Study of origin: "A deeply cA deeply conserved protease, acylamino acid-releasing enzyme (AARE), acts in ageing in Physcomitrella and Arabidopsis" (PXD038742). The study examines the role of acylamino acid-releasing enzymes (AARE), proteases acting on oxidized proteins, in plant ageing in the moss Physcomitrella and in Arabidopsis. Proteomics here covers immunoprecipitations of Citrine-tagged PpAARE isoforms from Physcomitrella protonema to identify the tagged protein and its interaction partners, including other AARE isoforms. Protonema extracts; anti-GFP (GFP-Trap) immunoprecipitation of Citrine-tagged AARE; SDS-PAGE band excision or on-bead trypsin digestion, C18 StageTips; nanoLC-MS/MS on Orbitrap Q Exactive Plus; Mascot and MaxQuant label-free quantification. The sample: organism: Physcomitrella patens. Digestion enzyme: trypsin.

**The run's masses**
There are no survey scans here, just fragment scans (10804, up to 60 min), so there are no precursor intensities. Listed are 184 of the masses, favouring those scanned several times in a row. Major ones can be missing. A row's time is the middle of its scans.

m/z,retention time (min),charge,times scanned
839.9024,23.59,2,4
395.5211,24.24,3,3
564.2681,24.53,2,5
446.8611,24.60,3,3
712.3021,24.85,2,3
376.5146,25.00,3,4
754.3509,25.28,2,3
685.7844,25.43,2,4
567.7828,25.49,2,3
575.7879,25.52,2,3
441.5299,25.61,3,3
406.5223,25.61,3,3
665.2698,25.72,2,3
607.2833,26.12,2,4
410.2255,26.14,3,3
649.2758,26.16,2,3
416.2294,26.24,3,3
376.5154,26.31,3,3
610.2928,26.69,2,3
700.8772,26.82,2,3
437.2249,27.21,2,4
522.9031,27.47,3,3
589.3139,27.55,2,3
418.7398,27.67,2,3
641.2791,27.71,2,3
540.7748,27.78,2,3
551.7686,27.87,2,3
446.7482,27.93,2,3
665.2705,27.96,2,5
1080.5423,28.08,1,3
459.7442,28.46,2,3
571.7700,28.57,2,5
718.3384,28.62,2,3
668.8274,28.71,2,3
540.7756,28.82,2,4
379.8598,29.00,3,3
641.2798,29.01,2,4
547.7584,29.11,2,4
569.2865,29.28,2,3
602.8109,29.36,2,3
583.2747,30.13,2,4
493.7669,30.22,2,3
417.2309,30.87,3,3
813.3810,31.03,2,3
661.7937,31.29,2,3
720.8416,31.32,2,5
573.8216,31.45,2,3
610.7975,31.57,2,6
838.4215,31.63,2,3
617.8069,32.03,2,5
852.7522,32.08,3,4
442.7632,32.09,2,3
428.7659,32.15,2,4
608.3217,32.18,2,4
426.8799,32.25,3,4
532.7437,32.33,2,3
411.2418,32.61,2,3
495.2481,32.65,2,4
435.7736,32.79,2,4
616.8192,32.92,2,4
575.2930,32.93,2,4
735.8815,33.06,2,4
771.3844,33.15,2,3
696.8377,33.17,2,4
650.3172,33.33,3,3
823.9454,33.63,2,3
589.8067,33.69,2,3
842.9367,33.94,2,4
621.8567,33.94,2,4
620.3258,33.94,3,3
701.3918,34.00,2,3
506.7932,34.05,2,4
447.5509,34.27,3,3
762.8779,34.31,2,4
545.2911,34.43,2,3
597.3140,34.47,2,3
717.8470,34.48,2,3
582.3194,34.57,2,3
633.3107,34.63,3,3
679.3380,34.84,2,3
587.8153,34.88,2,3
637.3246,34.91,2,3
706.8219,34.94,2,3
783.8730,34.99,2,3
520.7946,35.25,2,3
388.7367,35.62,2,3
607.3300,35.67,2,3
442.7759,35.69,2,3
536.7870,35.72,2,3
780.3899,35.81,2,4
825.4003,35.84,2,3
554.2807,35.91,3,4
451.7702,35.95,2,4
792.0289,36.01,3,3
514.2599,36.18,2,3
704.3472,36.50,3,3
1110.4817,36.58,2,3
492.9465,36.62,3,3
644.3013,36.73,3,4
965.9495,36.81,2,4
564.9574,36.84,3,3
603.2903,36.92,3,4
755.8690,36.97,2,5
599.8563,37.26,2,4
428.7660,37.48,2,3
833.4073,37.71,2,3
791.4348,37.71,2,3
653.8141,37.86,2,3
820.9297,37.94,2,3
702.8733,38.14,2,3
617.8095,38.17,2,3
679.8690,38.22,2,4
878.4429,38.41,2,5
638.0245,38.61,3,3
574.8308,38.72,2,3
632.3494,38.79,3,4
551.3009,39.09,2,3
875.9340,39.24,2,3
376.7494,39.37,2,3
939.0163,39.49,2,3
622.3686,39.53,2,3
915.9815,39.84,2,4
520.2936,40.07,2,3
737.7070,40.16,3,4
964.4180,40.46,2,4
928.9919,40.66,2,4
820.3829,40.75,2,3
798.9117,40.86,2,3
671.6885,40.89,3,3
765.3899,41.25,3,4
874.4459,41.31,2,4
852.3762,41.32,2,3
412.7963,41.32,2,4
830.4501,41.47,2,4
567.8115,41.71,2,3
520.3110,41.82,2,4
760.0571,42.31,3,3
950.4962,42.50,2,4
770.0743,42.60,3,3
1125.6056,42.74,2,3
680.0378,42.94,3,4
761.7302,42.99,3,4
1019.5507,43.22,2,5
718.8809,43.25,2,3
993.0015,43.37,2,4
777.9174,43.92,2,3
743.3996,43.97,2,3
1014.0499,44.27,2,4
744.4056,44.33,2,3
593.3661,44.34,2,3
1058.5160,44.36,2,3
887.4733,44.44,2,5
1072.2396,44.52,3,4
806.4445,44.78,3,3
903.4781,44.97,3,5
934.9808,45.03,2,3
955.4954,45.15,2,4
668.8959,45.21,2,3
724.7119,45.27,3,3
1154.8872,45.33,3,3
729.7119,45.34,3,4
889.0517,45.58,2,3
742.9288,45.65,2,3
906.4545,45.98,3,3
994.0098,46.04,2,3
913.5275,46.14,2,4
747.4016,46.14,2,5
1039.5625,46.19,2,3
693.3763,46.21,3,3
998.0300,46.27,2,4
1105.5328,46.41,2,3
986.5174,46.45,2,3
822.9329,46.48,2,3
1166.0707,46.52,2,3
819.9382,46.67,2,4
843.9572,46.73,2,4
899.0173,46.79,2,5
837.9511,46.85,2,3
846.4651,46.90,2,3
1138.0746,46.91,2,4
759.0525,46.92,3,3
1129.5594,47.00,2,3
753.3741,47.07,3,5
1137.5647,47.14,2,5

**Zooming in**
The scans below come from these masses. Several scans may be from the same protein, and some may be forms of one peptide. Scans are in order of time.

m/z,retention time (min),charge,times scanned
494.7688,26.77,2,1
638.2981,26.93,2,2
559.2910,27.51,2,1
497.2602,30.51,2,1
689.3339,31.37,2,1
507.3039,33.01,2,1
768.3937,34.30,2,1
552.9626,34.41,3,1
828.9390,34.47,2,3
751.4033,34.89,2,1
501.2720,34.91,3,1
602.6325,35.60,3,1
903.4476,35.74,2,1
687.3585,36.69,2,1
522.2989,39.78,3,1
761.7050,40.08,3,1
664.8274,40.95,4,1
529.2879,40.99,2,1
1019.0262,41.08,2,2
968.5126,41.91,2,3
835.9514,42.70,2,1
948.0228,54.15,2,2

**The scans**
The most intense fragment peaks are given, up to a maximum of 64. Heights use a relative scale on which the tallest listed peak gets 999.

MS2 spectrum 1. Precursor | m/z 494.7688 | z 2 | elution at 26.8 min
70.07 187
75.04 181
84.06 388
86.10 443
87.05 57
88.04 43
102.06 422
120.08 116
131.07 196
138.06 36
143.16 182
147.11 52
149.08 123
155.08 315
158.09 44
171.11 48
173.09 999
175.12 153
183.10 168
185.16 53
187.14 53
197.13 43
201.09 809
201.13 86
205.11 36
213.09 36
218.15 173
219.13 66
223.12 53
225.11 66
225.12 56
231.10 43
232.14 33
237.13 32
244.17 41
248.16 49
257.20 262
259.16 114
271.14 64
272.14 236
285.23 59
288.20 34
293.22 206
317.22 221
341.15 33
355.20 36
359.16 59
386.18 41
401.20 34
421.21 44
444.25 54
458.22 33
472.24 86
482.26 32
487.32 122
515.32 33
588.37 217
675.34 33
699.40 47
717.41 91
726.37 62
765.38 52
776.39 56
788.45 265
Peptide: AEAETGIVAK (0.99)
Fragment matches:
  86.10 imm(L/I)
  102.06 imm(E)
  147.11 y1
  171.11 internal GI
  173.09 a2
  201.09 b2
  213.09 internal ET-H2O
  218.15 y2
  231.10 internal ET
  244.17 y5^2+
  317.22 y3
  359.16 internal AETG
  401.20 internal ETGI
  487.32 y5
  588.37 y6
  699.40 y7-H2O
  717.41 y7
  788.45 y8

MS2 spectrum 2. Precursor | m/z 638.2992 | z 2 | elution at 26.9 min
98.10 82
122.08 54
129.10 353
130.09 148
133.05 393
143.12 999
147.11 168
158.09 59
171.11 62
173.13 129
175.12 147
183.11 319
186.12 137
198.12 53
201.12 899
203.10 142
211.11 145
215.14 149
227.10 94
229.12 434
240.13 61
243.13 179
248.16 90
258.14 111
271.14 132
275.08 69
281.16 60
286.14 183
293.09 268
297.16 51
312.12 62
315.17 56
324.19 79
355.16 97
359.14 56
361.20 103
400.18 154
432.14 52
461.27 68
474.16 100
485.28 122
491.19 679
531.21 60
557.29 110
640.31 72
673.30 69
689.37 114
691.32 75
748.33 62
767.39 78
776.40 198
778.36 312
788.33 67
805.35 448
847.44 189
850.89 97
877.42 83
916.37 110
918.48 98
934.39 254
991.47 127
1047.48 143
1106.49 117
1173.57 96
Peptide: EVLEGKEPTC[+57.0215]N (0.99)
Fragment matches:
  201.12 a2
  211.11 b2-H2O
  229.12 b2
  275.08 y2-H2O
  293.09 y2
  297.16 internal EGK-H2O
  315.17 internal EGK
  324.19 b3-H2O
  359.14 internal PTC[+57.0215]
  474.16 y4-NH3
  491.19 y4
  748.33 y6
  767.39 b7-H2O
  788.33 y7-NH3
  805.35 y7
  934.39 y8
  1047.48 y9

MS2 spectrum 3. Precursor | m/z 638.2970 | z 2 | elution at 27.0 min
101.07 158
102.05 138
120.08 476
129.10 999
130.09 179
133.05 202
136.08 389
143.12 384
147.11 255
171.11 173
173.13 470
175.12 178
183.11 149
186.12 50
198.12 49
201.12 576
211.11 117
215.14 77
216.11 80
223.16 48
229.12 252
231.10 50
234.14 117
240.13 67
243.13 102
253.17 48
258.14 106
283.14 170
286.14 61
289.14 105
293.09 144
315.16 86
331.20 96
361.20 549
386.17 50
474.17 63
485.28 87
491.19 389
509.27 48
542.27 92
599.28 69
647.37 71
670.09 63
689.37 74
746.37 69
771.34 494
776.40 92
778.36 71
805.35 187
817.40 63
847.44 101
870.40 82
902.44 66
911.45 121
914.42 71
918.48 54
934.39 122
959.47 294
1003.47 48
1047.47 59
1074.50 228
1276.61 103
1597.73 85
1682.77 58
Same precursor as scan 2 and at about the same time. The peaks in common include scan 2's b2, y2, y4, y7, y8 and y9.
Peptide: EVLEGKEPTC[+57.0215]N (0.99)
Fragment matches:
  102.05 a1
  201.12 a2
  211.11 b2-H2O
  229.12 b2
  293.09 y2
  474.17 y4-NH3
  491.19 y4
  805.35 y7
  934.39 y8
  1047.47 y9

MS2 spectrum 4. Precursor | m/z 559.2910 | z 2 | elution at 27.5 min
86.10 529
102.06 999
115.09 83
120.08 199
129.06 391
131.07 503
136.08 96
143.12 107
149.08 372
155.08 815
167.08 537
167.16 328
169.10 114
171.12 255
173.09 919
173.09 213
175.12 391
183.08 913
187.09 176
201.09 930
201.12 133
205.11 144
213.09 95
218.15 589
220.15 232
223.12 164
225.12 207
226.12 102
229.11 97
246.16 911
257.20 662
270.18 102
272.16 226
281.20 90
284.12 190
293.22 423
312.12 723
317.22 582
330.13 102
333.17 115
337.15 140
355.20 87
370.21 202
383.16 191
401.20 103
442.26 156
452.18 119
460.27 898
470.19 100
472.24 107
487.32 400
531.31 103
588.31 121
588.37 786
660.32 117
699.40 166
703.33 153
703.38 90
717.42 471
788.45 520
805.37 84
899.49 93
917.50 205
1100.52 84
Against scan 1, the neutral mass is about 129.04 Da heavier. The peaks in common include that scan's y2, y3, y5, y6, y7 and y8. Moved by the same mass: scan 1's b2 to 330.13 (b3 here).
Peptide: EAEAETGIVAK (0.99)
Fragment matches:
  86.10 imm(L/I)
  102.06 a1
  173.09 a2
  183.08 b2-H2O
  201.09 b2
  201.12 y2-NH3
  218.15 y2
  270.18 internal GIV
  272.16 internal TGI
  312.12 b3-H2O
  317.22 y3
  330.13 b3
  383.16 b4-H2O
  401.20 internal ETGI
  487.32 y5
  588.37 y6
  699.40 y7-H2O
  717.42 y7
  788.45 y8
  899.49 y9-H2O
  917.50 y9

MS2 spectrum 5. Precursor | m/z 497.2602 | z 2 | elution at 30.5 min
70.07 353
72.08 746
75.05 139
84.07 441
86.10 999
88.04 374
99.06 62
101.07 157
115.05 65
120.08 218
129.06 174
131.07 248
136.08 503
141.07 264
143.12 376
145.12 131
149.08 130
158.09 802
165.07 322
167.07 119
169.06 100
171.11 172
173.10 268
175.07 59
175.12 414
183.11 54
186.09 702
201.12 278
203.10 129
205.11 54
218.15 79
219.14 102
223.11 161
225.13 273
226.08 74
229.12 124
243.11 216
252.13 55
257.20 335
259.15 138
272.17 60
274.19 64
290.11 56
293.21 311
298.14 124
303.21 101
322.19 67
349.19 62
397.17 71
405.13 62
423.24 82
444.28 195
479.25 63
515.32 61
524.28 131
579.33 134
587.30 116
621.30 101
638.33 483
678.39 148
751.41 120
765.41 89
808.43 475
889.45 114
Peptide: NAGINTTFR (0.99)
Fragment matches:
  86.10 imm(L/I)
  120.08 imm(F)
  158.09 a2
  169.06 b2-NH3
  175.12 y1
  186.09 b2
  226.08 b3-NH3
  243.11 b3
  322.19 y2
  423.24 y3
  524.28 y4
  621.30 y5-NH3
  638.33 y5
  751.41 y6
  808.43 y7

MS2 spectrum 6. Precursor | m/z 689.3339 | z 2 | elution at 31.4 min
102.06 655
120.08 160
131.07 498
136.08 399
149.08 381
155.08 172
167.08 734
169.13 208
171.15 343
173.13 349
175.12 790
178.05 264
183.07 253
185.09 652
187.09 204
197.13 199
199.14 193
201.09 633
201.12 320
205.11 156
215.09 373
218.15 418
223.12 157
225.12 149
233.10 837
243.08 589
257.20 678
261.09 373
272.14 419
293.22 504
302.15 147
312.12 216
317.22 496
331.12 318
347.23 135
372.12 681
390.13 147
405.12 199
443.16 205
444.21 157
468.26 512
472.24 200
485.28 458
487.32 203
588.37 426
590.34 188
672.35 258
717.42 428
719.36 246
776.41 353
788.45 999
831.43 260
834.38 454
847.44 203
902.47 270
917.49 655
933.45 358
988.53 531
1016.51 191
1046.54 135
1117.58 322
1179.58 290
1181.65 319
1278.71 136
Relative to scan 4, the neutral mass is about 260.09 Da heavier. Shared peaks include scan 4's y2, y3, y5, y6, y7, y8 and y9.
Peptide: EMEAEAETGIVAK (0.99)
Fragment matches:
  102.06 a1
  201.12 y2-NH3
  218.15 y2
  233.10 a2
  243.08 b2-H2O
  261.09 b2
  317.22 y3
  372.12 b3-H2O
  390.13 b3
  443.16 b4-H2O
  487.32 y5
  588.37 y6
  717.42 y7
  788.45 y8
  917.49 y9
  988.53 y10
  1117.58 y11

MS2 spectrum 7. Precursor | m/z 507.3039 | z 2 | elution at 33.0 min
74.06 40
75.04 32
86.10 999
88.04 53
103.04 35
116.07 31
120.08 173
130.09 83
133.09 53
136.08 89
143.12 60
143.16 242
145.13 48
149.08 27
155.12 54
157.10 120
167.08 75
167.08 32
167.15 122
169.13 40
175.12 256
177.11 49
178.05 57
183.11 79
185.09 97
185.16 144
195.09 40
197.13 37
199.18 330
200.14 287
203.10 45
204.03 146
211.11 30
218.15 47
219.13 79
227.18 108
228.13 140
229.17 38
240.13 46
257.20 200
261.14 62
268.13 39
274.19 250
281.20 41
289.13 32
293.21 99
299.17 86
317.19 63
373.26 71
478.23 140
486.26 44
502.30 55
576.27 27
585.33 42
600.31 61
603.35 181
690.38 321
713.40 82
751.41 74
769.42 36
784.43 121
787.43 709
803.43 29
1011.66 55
Peptide: LLPSTEVVR (0.99)
Fragment matches:
  74.06 imm(T)
  86.10 imm(L/I)
  157.10 internal PS-CO
  167.08 internal PS-H2O
  175.12 y1
  185.09 internal PS
  199.18 a2
  227.18 b2
  274.19 y2
  373.26 y3
  502.30 y4
  585.33 y5-H2O
  603.35 y5
  690.38 y6
  769.42 y7-H2O
  787.43 y7
Likely also present: NLAINPDVR, 2+, precursor 506.28. Ions: b2 228.13, b3 299.17, y4 486.26, y5 600.31, y6 713.40, y7 784.43

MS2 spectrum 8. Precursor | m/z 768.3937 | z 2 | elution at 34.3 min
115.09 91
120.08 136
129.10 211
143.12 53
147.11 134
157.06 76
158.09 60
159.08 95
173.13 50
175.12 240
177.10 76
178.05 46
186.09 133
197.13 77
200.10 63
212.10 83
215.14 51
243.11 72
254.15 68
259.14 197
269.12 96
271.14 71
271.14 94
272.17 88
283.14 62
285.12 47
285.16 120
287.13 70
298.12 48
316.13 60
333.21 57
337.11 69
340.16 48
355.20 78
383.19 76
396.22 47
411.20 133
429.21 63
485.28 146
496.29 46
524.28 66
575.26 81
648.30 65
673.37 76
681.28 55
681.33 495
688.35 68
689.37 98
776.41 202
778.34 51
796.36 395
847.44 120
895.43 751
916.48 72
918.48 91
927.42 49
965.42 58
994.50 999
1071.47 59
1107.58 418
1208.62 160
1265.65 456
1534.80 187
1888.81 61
Peptide: AAQGTIVVDNSSAFR (0.99)
Fragment matches:
  115.09 a2
  120.08 imm(F)
  158.09 y1-NH3
  175.12 y1
  186.09 internal QG
  200.10 internal AQ
  215.14 internal TI
  269.12 internal QGT-H2O
  271.14 b3
  287.13 internal QGT
  411.20 b5-H2O
  429.21 b5
  524.28 b6-H2O
  681.33 y6
  688.35 y13-H2O^2+
  796.36 y7
  895.43 y8
  994.50 y9
  1107.58 y10
  1208.62 y11
  1265.65 y12

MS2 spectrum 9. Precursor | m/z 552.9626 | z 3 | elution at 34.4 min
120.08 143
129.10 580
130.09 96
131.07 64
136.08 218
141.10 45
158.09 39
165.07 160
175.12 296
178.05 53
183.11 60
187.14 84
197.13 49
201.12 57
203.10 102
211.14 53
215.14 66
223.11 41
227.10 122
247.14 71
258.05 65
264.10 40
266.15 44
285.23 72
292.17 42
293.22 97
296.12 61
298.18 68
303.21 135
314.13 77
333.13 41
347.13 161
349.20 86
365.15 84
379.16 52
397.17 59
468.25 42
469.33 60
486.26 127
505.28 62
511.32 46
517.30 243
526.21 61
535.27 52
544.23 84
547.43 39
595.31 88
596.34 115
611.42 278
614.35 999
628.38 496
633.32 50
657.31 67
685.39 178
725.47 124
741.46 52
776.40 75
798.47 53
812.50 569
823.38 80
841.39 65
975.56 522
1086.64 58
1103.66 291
Peptide: TTIPESTELAPPATTK (0.90)
Fragment matches:
  129.10 y1-H2O
  130.09 y1-NH3
  203.10 b2
  266.15 internal APP
  296.12 internal PES-H2O
  298.18 b3-H2O
  314.13 internal PES
  468.25 internal PPATT
  517.30 y5
  544.23 internal PESTE
  596.34 y6-H2O
  614.35 y6
  657.31 internal PESTEL
  685.39 y7
  798.47 y8
  841.39 b8-H2O
Likely also present: KYSNPLILR, 2+, precursor 552.33. Ions: y1 175.12, b2 292.17, y5 611.42, y6 725.47, y7 812.50, y8 975.56

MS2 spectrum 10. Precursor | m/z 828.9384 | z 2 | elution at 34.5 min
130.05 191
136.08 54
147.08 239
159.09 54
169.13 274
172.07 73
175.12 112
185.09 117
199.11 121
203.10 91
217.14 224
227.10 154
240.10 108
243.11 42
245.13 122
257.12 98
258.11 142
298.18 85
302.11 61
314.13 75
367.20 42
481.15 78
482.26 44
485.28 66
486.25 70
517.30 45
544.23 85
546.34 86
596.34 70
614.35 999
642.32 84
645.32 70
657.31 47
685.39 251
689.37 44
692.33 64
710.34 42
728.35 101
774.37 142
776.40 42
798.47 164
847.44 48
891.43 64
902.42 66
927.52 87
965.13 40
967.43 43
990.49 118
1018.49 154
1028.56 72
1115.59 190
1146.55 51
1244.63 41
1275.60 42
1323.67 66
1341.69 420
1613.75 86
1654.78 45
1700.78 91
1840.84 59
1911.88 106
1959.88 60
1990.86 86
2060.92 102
The same neutral mass as scan 9, at another charge and at about the same time. Recurring here: scan 9's b2, y5, y6, y7 and y8.
Peptide: TTIPESTELAPPATTK (0.99)
Fragment matches:
  185.09 b2-H2O
  203.10 b2
  298.18 b3-H2O
  314.13 internal PES
  367.20 internal PPAT
  517.30 y5
  544.23 internal PESTE
  596.34 y6-H2O
  614.35 y6
  657.31 internal PESTEL
  685.39 y7
  798.47 y8
  927.52 y9
  1028.56 y10
  1115.59 y11
  1244.63 y12
  1323.67 y13-H2O
  1341.69 y13

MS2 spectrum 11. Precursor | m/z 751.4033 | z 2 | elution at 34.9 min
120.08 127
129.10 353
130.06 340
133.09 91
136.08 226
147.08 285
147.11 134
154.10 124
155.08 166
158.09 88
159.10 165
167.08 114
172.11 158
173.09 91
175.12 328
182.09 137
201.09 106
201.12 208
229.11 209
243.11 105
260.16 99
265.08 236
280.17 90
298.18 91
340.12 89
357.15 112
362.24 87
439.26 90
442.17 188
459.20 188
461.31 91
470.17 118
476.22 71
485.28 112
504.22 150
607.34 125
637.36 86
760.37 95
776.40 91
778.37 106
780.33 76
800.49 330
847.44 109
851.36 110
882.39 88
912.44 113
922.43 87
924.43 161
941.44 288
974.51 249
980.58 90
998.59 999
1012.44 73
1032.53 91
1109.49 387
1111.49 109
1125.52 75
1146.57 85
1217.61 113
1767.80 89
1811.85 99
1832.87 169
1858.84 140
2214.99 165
Peptide: AGNNFPTPLEVSKK (0.99)
Fragment matches:
  120.08 imm(F)
  129.10 y1-H2O
  147.11 y1
  340.12 b4-NH3
  357.15 b4
  362.24 y3
  439.26 internal PLEV
  461.31 y4
  476.22 a5
  504.22 b5
  637.36 internal PTPLEV
  800.49 y7
  980.58 y9-H2O
  998.59 y9

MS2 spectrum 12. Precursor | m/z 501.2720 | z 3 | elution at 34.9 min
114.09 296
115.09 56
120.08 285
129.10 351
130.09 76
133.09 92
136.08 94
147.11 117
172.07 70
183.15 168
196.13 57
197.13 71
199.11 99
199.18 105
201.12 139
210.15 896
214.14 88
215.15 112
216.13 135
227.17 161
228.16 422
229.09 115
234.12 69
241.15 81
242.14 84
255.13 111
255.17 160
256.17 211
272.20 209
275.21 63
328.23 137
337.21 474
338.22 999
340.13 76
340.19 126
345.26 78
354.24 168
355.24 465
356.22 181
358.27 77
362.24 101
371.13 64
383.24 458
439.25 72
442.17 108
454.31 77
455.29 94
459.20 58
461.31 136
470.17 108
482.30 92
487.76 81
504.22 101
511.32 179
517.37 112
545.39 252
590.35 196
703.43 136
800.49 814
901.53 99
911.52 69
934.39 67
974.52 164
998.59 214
Same neutral mass as scan 11, in a different charge state and at about the same time. The peaks in common include that scan's b5, y1, y3, y4, y7 and y9.
Peptide: AGNNFPTPLEVSKK (0.99)
Fragment matches:
  120.08 imm(F)
  129.10 y1-H2O
  130.09 y1-NH3
  147.11 y1
  275.21 y2
  340.13 b4-NH3
  340.19 internal PLE
  362.24 y3
  439.25 internal PLEV
  461.31 y4
  504.22 b5
  590.35 y5
  703.43 y6
  800.49 y7
  901.53 y8
  998.59 y9

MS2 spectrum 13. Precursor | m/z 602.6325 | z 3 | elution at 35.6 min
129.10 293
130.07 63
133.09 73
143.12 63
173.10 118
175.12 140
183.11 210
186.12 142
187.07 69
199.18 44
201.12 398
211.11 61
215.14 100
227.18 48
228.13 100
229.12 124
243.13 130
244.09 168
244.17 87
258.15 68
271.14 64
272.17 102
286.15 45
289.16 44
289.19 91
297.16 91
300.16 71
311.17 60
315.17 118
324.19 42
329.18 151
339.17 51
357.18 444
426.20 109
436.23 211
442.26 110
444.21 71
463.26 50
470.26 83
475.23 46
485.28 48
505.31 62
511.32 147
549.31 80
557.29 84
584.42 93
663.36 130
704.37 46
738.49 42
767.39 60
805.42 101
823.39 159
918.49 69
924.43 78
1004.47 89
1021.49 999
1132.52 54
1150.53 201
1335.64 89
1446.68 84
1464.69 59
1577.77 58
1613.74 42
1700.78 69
Relative to scan 2, the neutral mass is about 530.29 Da heavier. Shared peaks include scan 2's b2. Moved by the same mass: that scan's y2 to 823.39 (y6 here), y4 to 1021.49 (y8 here), y7 to 1335.64 (y11 here), y8 to 1464.69 (y12 here), y9 to 1577.77 (y13 here).
Peptide: EVLEGKEPTC[+57.0215]NIFNR (0.99)
Fragment matches:
  175.12 y1
  186.12 internal GK
  187.07 internal EG
  201.12 a2
  211.11 b2-H2O
  215.14 internal LE-CO
  228.13 internal NI
  229.12 b2
  243.13 internal LE
  289.16 y2
  297.16 internal EGK-H2O
  300.16 internal LEG
  315.17 internal EGK
  324.19 b3-H2O
  436.23 y3
  444.21 internal EGKE
  549.31 y4
  663.36 y5
  767.39 b7-H2O
  823.39 y6
  924.43 y7
  1004.47 y8-NH3
  1021.49 y8
  1132.52 y9-H2O
  1150.53 y9
  1335.64 y11
  1446.68 y12-H2O
  1464.69 y12
  1577.77 y13

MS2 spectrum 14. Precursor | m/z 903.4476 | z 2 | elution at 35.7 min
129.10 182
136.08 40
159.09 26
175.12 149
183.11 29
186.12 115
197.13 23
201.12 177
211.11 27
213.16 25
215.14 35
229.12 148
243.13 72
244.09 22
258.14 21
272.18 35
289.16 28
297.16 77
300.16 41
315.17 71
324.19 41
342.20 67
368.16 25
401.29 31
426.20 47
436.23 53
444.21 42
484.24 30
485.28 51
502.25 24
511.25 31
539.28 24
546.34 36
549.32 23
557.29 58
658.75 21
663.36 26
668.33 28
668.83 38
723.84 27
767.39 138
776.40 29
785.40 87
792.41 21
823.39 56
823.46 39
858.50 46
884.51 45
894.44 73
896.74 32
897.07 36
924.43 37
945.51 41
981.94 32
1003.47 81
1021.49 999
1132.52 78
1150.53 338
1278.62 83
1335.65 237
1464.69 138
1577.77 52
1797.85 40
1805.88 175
The same neutral mass as scan 13, at another charge and at about the same time. Recurring here: that scan's y5, y6, y7, y8, y9, y11, y12 and y13.
Peptide: EVLEGKEPTC[+57.0215]NIFNR (0.99)
Fragment matches:
  175.12 y1
  186.12 internal GK
  201.12 a2
  211.11 b2-H2O
  213.16 internal VL
  215.14 internal LE-CO
  229.12 b2
  243.13 internal LE
  258.14 internal KE
  289.16 y2
  297.16 internal EGK-H2O
  300.16 internal LEG
  315.17 internal EGK
  324.19 b3-H2O
  342.20 b3
  436.23 y3
  444.21 internal EGKE
  511.25 y8^2+
  549.32 y4
  663.36 y5
  668.33 y11^2+
  668.83 y11^2+ M+1
  723.84 y12-H2O^2+
  767.39 b7-H2O
  785.40 b7
  823.39 y6
  894.44 prec-H2O^2+
  924.43 y7
  1003.47 y8-H2O
  1021.49 y8
  1132.52 y9-H2O
  1150.53 y9
  1278.62 y10
  1335.65 y11
  1464.69 y12
  1577.77 y13
  1805.88 prec

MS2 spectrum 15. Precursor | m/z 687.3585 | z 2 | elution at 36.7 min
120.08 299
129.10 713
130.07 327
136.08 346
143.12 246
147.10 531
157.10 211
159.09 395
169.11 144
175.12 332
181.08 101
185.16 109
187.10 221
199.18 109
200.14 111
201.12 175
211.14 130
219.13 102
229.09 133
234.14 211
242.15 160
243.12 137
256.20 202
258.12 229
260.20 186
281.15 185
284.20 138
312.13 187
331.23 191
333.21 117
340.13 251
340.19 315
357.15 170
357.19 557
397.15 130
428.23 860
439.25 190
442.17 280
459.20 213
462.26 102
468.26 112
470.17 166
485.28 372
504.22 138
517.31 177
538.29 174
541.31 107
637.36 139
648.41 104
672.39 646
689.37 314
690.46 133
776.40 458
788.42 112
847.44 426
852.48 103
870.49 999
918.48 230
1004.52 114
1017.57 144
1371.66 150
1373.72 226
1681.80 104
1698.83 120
Compared with scan 11, the neutral mass is about 128.09 Da lighter. Recurring here: that scan's b4 and b5. Shifted by that mass: that scan's y3 to 234.14 (y2 here), y4 to 333.21 (y3 here), y7 to 672.39 (y6 here), y9 to 870.49 (y8 here).
Peptide: AGNNFPTPLEVSK (0.99)
Fragment matches:
  120.08 imm(F)
  129.10 y1-H2O
  234.14 y2
  333.21 y3
  340.13 b4-NH3
  340.19 internal PLE
  357.15 b4
  439.25 internal PLEV
  462.26 y4
  504.22 b5
  538.29 internal PTPLE
  637.36 internal PTPLEV
  672.39 y6
  852.48 y8-H2O
  870.49 y8
  1017.57 y9

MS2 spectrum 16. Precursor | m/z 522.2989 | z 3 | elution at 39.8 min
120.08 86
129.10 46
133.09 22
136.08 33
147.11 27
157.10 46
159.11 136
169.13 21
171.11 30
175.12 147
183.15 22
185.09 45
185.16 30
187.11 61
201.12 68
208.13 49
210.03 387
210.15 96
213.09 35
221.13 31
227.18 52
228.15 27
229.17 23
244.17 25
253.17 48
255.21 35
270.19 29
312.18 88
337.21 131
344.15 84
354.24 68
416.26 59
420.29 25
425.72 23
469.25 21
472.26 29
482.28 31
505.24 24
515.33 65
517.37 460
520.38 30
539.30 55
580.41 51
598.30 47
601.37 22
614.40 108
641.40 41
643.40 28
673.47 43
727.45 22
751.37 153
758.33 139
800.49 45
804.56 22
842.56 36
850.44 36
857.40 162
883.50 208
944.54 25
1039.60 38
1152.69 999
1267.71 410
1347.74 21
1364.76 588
Peptide: SIPDIRPGDVVQLR (0.99)
Fragment matches:
  175.12 y1
  185.09 internal PD-CO
  201.12 b2
  213.09 internal PD
  270.19 y2-H2O
  416.26 y3
  482.28 internal PDIR
  515.33 y4
  614.40 y5
  883.50 y8
  1039.60 y9
  1152.69 y10
  1267.71 y11
  1347.74 y12-NH3
  1364.76 y12
Likely also present: SVVC[+57.0215]EFFR, 2+, precursor 522.25. Ions: b2 187.11, y3 469.25, y4 598.30, y5 758.33, y6 857.40

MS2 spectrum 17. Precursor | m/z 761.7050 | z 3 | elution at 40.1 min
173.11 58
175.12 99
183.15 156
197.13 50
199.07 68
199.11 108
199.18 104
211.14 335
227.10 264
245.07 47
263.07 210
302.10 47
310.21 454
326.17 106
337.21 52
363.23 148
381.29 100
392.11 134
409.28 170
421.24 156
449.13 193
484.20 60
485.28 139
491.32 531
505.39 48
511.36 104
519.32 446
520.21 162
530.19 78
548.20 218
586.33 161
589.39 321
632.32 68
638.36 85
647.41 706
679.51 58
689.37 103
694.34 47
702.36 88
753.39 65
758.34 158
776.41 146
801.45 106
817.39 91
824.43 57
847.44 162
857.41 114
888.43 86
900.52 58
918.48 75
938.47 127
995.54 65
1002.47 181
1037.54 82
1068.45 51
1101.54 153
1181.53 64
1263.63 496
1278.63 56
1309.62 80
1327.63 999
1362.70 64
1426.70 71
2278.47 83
Peptide: M[+15.9949]DEGVPLVVPEVNADAM[+15.9949]SHIK (0.99)
Fragment matches:
  199.07 b2-CH4SO
  263.07 b2
  302.10 internal DEG
  310.21 internal VPL
  326.17 internal VPE
  392.11 b3
  409.28 internal VPLV
  449.13 b4
  484.20 b5-CH4SO
  520.21 a5
  530.19 b5-H2O
  548.20 b5
  638.36 y6-CH4SO
  694.34 b7-CH4SO
  702.36 y6
  753.39 y7-CH4SO
  758.34 b7
  817.39 y7
  824.43 y8-CH4SO
  857.41 b8
  888.43 y8
  938.47 b9-H2O
  1002.47 y9
  1037.54 y10-CH4SO
  1101.54 y10
  1263.63 b12-H2O
  1309.62 y12-H2O
  1327.63 y12
  1362.70 y13-CH4SO
  1426.70 y13

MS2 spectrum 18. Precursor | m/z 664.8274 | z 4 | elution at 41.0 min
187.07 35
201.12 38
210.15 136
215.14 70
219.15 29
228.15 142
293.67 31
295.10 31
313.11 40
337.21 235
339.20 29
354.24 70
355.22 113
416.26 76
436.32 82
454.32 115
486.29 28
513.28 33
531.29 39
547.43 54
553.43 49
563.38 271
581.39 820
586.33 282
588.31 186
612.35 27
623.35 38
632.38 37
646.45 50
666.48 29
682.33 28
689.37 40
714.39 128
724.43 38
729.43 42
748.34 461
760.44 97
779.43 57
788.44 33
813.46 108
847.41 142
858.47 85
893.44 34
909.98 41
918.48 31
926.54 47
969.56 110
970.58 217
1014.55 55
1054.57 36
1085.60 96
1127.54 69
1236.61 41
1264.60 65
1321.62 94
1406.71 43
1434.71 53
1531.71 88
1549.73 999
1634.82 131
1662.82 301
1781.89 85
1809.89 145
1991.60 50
Peptide: IRQDVSQEGNHGLDIFVC[+57.0215]GDQIR (0.99)
Fragment matches:
  416.26 y3
  513.28 b4
  531.29 y4
  588.31 y5
  612.35 b5
  748.34 y6
  847.41 y7
  1127.54 b10
  1236.61 a11
  1264.60 b11
  1321.62 b12
  1406.71 a13
  1434.71 b13
  1531.71 b14-H2O
  1549.73 b14
  1634.82 a15
  1662.82 b15
  1781.89 a16
  1809.89 b16

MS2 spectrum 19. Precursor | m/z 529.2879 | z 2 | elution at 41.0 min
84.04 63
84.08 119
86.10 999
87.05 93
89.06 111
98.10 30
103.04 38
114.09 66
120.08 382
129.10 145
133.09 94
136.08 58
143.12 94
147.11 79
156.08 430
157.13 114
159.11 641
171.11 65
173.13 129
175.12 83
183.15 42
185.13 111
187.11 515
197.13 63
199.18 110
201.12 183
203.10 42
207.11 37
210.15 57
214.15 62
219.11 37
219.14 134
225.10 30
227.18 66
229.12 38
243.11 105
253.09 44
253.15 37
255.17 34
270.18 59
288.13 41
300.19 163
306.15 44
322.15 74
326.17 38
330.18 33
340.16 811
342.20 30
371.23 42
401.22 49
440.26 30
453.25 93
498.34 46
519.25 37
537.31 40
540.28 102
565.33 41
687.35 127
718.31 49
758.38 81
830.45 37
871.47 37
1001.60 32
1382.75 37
Peptide: SVLAFSLPSH (0.99)
Fragment matches:
  86.10 imm(L/I)
  120.08 imm(F)
  156.08 y1
  157.13 internal LA-CO
  159.11 a2
  173.13 internal SL-CO
  185.13 internal LA
  187.11 b2
  201.12 internal SL
  219.11 internal AF
  225.10 y2-H2O
  243.11 y2
  288.13 internal AFS-H2O
  300.19 b3
  306.15 internal AFS
  322.15 y3-H2O
  340.16 y3
  371.23 b4
  453.25 y4
  540.28 y5
  687.35 y6
  758.38 y7
  871.47 y8

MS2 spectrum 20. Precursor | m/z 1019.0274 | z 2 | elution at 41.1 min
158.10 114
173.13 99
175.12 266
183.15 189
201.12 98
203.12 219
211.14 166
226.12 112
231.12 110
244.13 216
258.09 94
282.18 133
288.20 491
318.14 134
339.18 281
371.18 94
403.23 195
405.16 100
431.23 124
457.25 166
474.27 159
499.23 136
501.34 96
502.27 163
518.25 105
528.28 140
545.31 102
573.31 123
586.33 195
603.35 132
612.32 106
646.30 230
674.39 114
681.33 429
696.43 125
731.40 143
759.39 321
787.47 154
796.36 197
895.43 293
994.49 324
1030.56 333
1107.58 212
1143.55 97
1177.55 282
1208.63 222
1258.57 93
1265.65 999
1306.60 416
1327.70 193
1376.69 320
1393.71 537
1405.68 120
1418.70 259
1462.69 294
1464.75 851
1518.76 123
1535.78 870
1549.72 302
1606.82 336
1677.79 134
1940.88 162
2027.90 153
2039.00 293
Relative to scan 8, this peptide measures about 501.27 Da heavier. Shared peaks include that scan's y1, y6, y7, y8, y9, y10, y11 and y12.
Peptide: YGPLAAAQGTIVVDNSSAFR (0.99)
Fragment matches:
  175.12 y1
  183.15 internal PL-CO
  211.14 internal PL
  282.18 internal PLA
  318.14 b3
  403.23 a4
  431.23 b4
  474.27 a5
  502.27 b5
  545.31 a6
  573.31 b6
  681.33 y6
  759.39 y15-H2O^2+
  796.36 y7
  895.43 y8
  994.49 y9
  1107.58 y10
  1208.63 y11
  1265.65 y12
  1376.69 y13-NH3
  1393.71 y13
  1464.75 y14
  1518.76 y15-NH3
  1535.78 y15
  1606.82 y16

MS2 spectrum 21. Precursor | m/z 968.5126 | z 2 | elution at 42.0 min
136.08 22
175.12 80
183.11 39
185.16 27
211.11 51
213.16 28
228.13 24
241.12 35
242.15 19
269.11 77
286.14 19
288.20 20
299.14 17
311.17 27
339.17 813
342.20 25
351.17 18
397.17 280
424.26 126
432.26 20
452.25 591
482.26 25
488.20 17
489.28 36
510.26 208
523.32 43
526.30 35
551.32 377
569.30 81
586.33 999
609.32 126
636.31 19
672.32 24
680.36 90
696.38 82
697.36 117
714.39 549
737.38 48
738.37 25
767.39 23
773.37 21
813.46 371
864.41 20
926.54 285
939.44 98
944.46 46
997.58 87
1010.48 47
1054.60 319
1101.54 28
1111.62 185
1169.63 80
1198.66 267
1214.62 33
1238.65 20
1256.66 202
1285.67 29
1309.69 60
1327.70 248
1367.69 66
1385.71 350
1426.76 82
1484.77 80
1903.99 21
Peptide: not identified

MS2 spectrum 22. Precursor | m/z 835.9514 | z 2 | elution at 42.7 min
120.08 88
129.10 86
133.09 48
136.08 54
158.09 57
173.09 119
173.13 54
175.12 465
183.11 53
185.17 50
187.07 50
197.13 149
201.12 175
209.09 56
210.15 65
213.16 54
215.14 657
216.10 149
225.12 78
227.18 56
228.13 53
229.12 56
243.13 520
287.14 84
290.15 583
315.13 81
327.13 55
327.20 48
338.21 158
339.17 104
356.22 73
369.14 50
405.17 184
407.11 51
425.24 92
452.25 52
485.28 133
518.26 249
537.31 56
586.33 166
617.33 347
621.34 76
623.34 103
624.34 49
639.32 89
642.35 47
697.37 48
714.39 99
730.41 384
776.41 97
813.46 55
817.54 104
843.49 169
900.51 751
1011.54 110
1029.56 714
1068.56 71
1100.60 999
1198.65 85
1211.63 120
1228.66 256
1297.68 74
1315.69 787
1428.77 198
Peptide: EILSQAEGLIVIDDR (0.99)
Fragment matches:
  158.09 y1-NH3
  173.13 internal LS-CO
  175.12 y1
  183.11 internal LS-H2O
  185.17 internal IV-CO
  187.07 internal EG
  201.12 internal LS
  213.16 internal IV
  215.14 a2
  216.10 internal SQ
  225.12 b2-H2O
  227.18 internal IL
  229.12 internal ID
  243.13 b2
  287.14 internal SQA
  290.15 y2
  338.21 b3-H2O
  356.22 b3
  405.17 y3
  425.24 b4-H2O
  518.26 y4
  617.33 y5
  624.34 b6-H2O
  642.35 b6
  730.41 y6
  843.49 y7
  900.51 y8
  1011.54 y9-H2O
  1029.56 y9
  1100.60 y10
  1211.63 y11-NH3
  1228.66 y11
  1297.68 y12-H2O
  1315.69 y12
  1428.77 y13

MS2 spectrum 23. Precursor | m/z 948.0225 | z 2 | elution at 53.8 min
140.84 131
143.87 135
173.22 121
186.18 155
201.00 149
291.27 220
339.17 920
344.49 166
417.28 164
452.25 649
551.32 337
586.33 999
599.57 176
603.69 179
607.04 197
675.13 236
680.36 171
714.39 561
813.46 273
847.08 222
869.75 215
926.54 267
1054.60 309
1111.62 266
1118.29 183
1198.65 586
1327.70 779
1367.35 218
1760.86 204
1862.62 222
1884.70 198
Peptide: not identified

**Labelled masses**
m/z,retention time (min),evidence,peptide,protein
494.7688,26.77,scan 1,AEAETGIVAK,Plastid ribosomal protein L19 (A0A2K1IGI8)
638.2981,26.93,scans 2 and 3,EVLEGKEPTC[+57.0215]N,aspartate-semialdehyde dehydrogenase (A0A7I3ZHY3)
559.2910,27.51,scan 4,EAEAETGIVAK,Plastid ribosomal protein L19 (A0A2K1IGI8)
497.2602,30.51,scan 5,NAGINTTFR,Plastid ribosomal protein L19 (A0A2K1IGI8)
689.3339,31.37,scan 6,EMEAEAETGIVAK,Plastid ribosomal protein L19 (A0A2K1IGI8)
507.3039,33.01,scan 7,LLPSTEVVR,Pyrrolo-quinoline quinone repeat domain-containing protein (A0A2K1J2R4)
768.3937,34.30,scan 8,AAQGTIVVDNSSAFR,aspartate-semialdehyde dehydrogenase (A0A7I3ZHY3)
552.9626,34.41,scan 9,TTIPESTELAPPATTK,Plastid ribosomal protein L19 (A0A2K1IGI8)
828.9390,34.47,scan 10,TTIPESTELAPPATTK,Plastid ribosomal protein L19 (A0A2K1IGI8)
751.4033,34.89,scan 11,AGNNFPTPLEVSKK,aspartate-semialdehyde dehydrogenase (A0A7I3ZHY3)
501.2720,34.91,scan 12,AGNNFPTPLEVSKK,aspartate-semialdehyde dehydrogenase (A0A7I3ZHY3)
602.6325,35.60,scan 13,EVLEGKEPTC[+57.0215]NIFNR,aspartate-semialdehyde dehydrogenase (A0A7I3ZHY3)
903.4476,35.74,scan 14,EVLEGKEPTC[+57.0215]NIFNR,aspartate-semialdehyde dehydrogenase (A0A7I3ZHY3)
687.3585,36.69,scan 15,AGNNFPTPLEVSK,aspartate-semialdehyde dehydrogenase (A0A7I3ZHY3)
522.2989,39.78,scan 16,SIPDIRPGDVVQLR,Plastid ribosomal protein L19 (A0A2K1IGI8)
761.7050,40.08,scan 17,M[+15.9949]DEGVPLVVPEVNADAM[+15.9949]SHIK,aspartate-semialdehyde dehydrogenase (A0A7I3ZHY3)
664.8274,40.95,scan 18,IRQDVSQEGNHGLDIFVC[+57.0215]GDQIR,aspartate-semialdehyde dehydrogenase (A0A7I3ZHY3)
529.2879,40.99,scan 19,SVLAFSLPSH,Pyrrolo-quinoline quinone repeat domain-containing protein (A0A2K1J2R4)
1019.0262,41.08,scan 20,YGPLAAAQGTIVVDNSSAFR,aspartate-semialdehyde dehydrogenase (A0A7I3ZHY3)
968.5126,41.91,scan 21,no label,-
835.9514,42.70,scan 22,EILSQAEGLIVIDDR,aspartate-semialdehyde dehydrogenase (A0A7I3ZHY3)
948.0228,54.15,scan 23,no label,-

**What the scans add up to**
- Scans 1, 4, 5, 6, 9, 10 and 16: 6 peptides of Plastid ribosomal protein L19 (LOC112276428, A0A2K1IGI8, Physcomitrium patens). These scans cover residues 83-111, 139-152 and 174-182 of its 232 residues.
- Scans 2, 3, 8, 11, 12, 13, 14, 15, 17, 18, 20 and 22: 9 peptides of aspartate-semialdehyde dehydrogenase (LOC112282327, A0A7I3ZHY3, Physcomitrium patens). These scans cover residues 156-196, 256-270, 342-370 and 378-400 of its 415 residues.
- Scans 7 and 19: 2 peptides of Pyrrolo-quinoline quinone repeat domain-containing protein (LOC112294812, A0A2K1J2R4, Physcomitrium patens). These scans cover residues 441-449 and 557-566 of its 566 residues.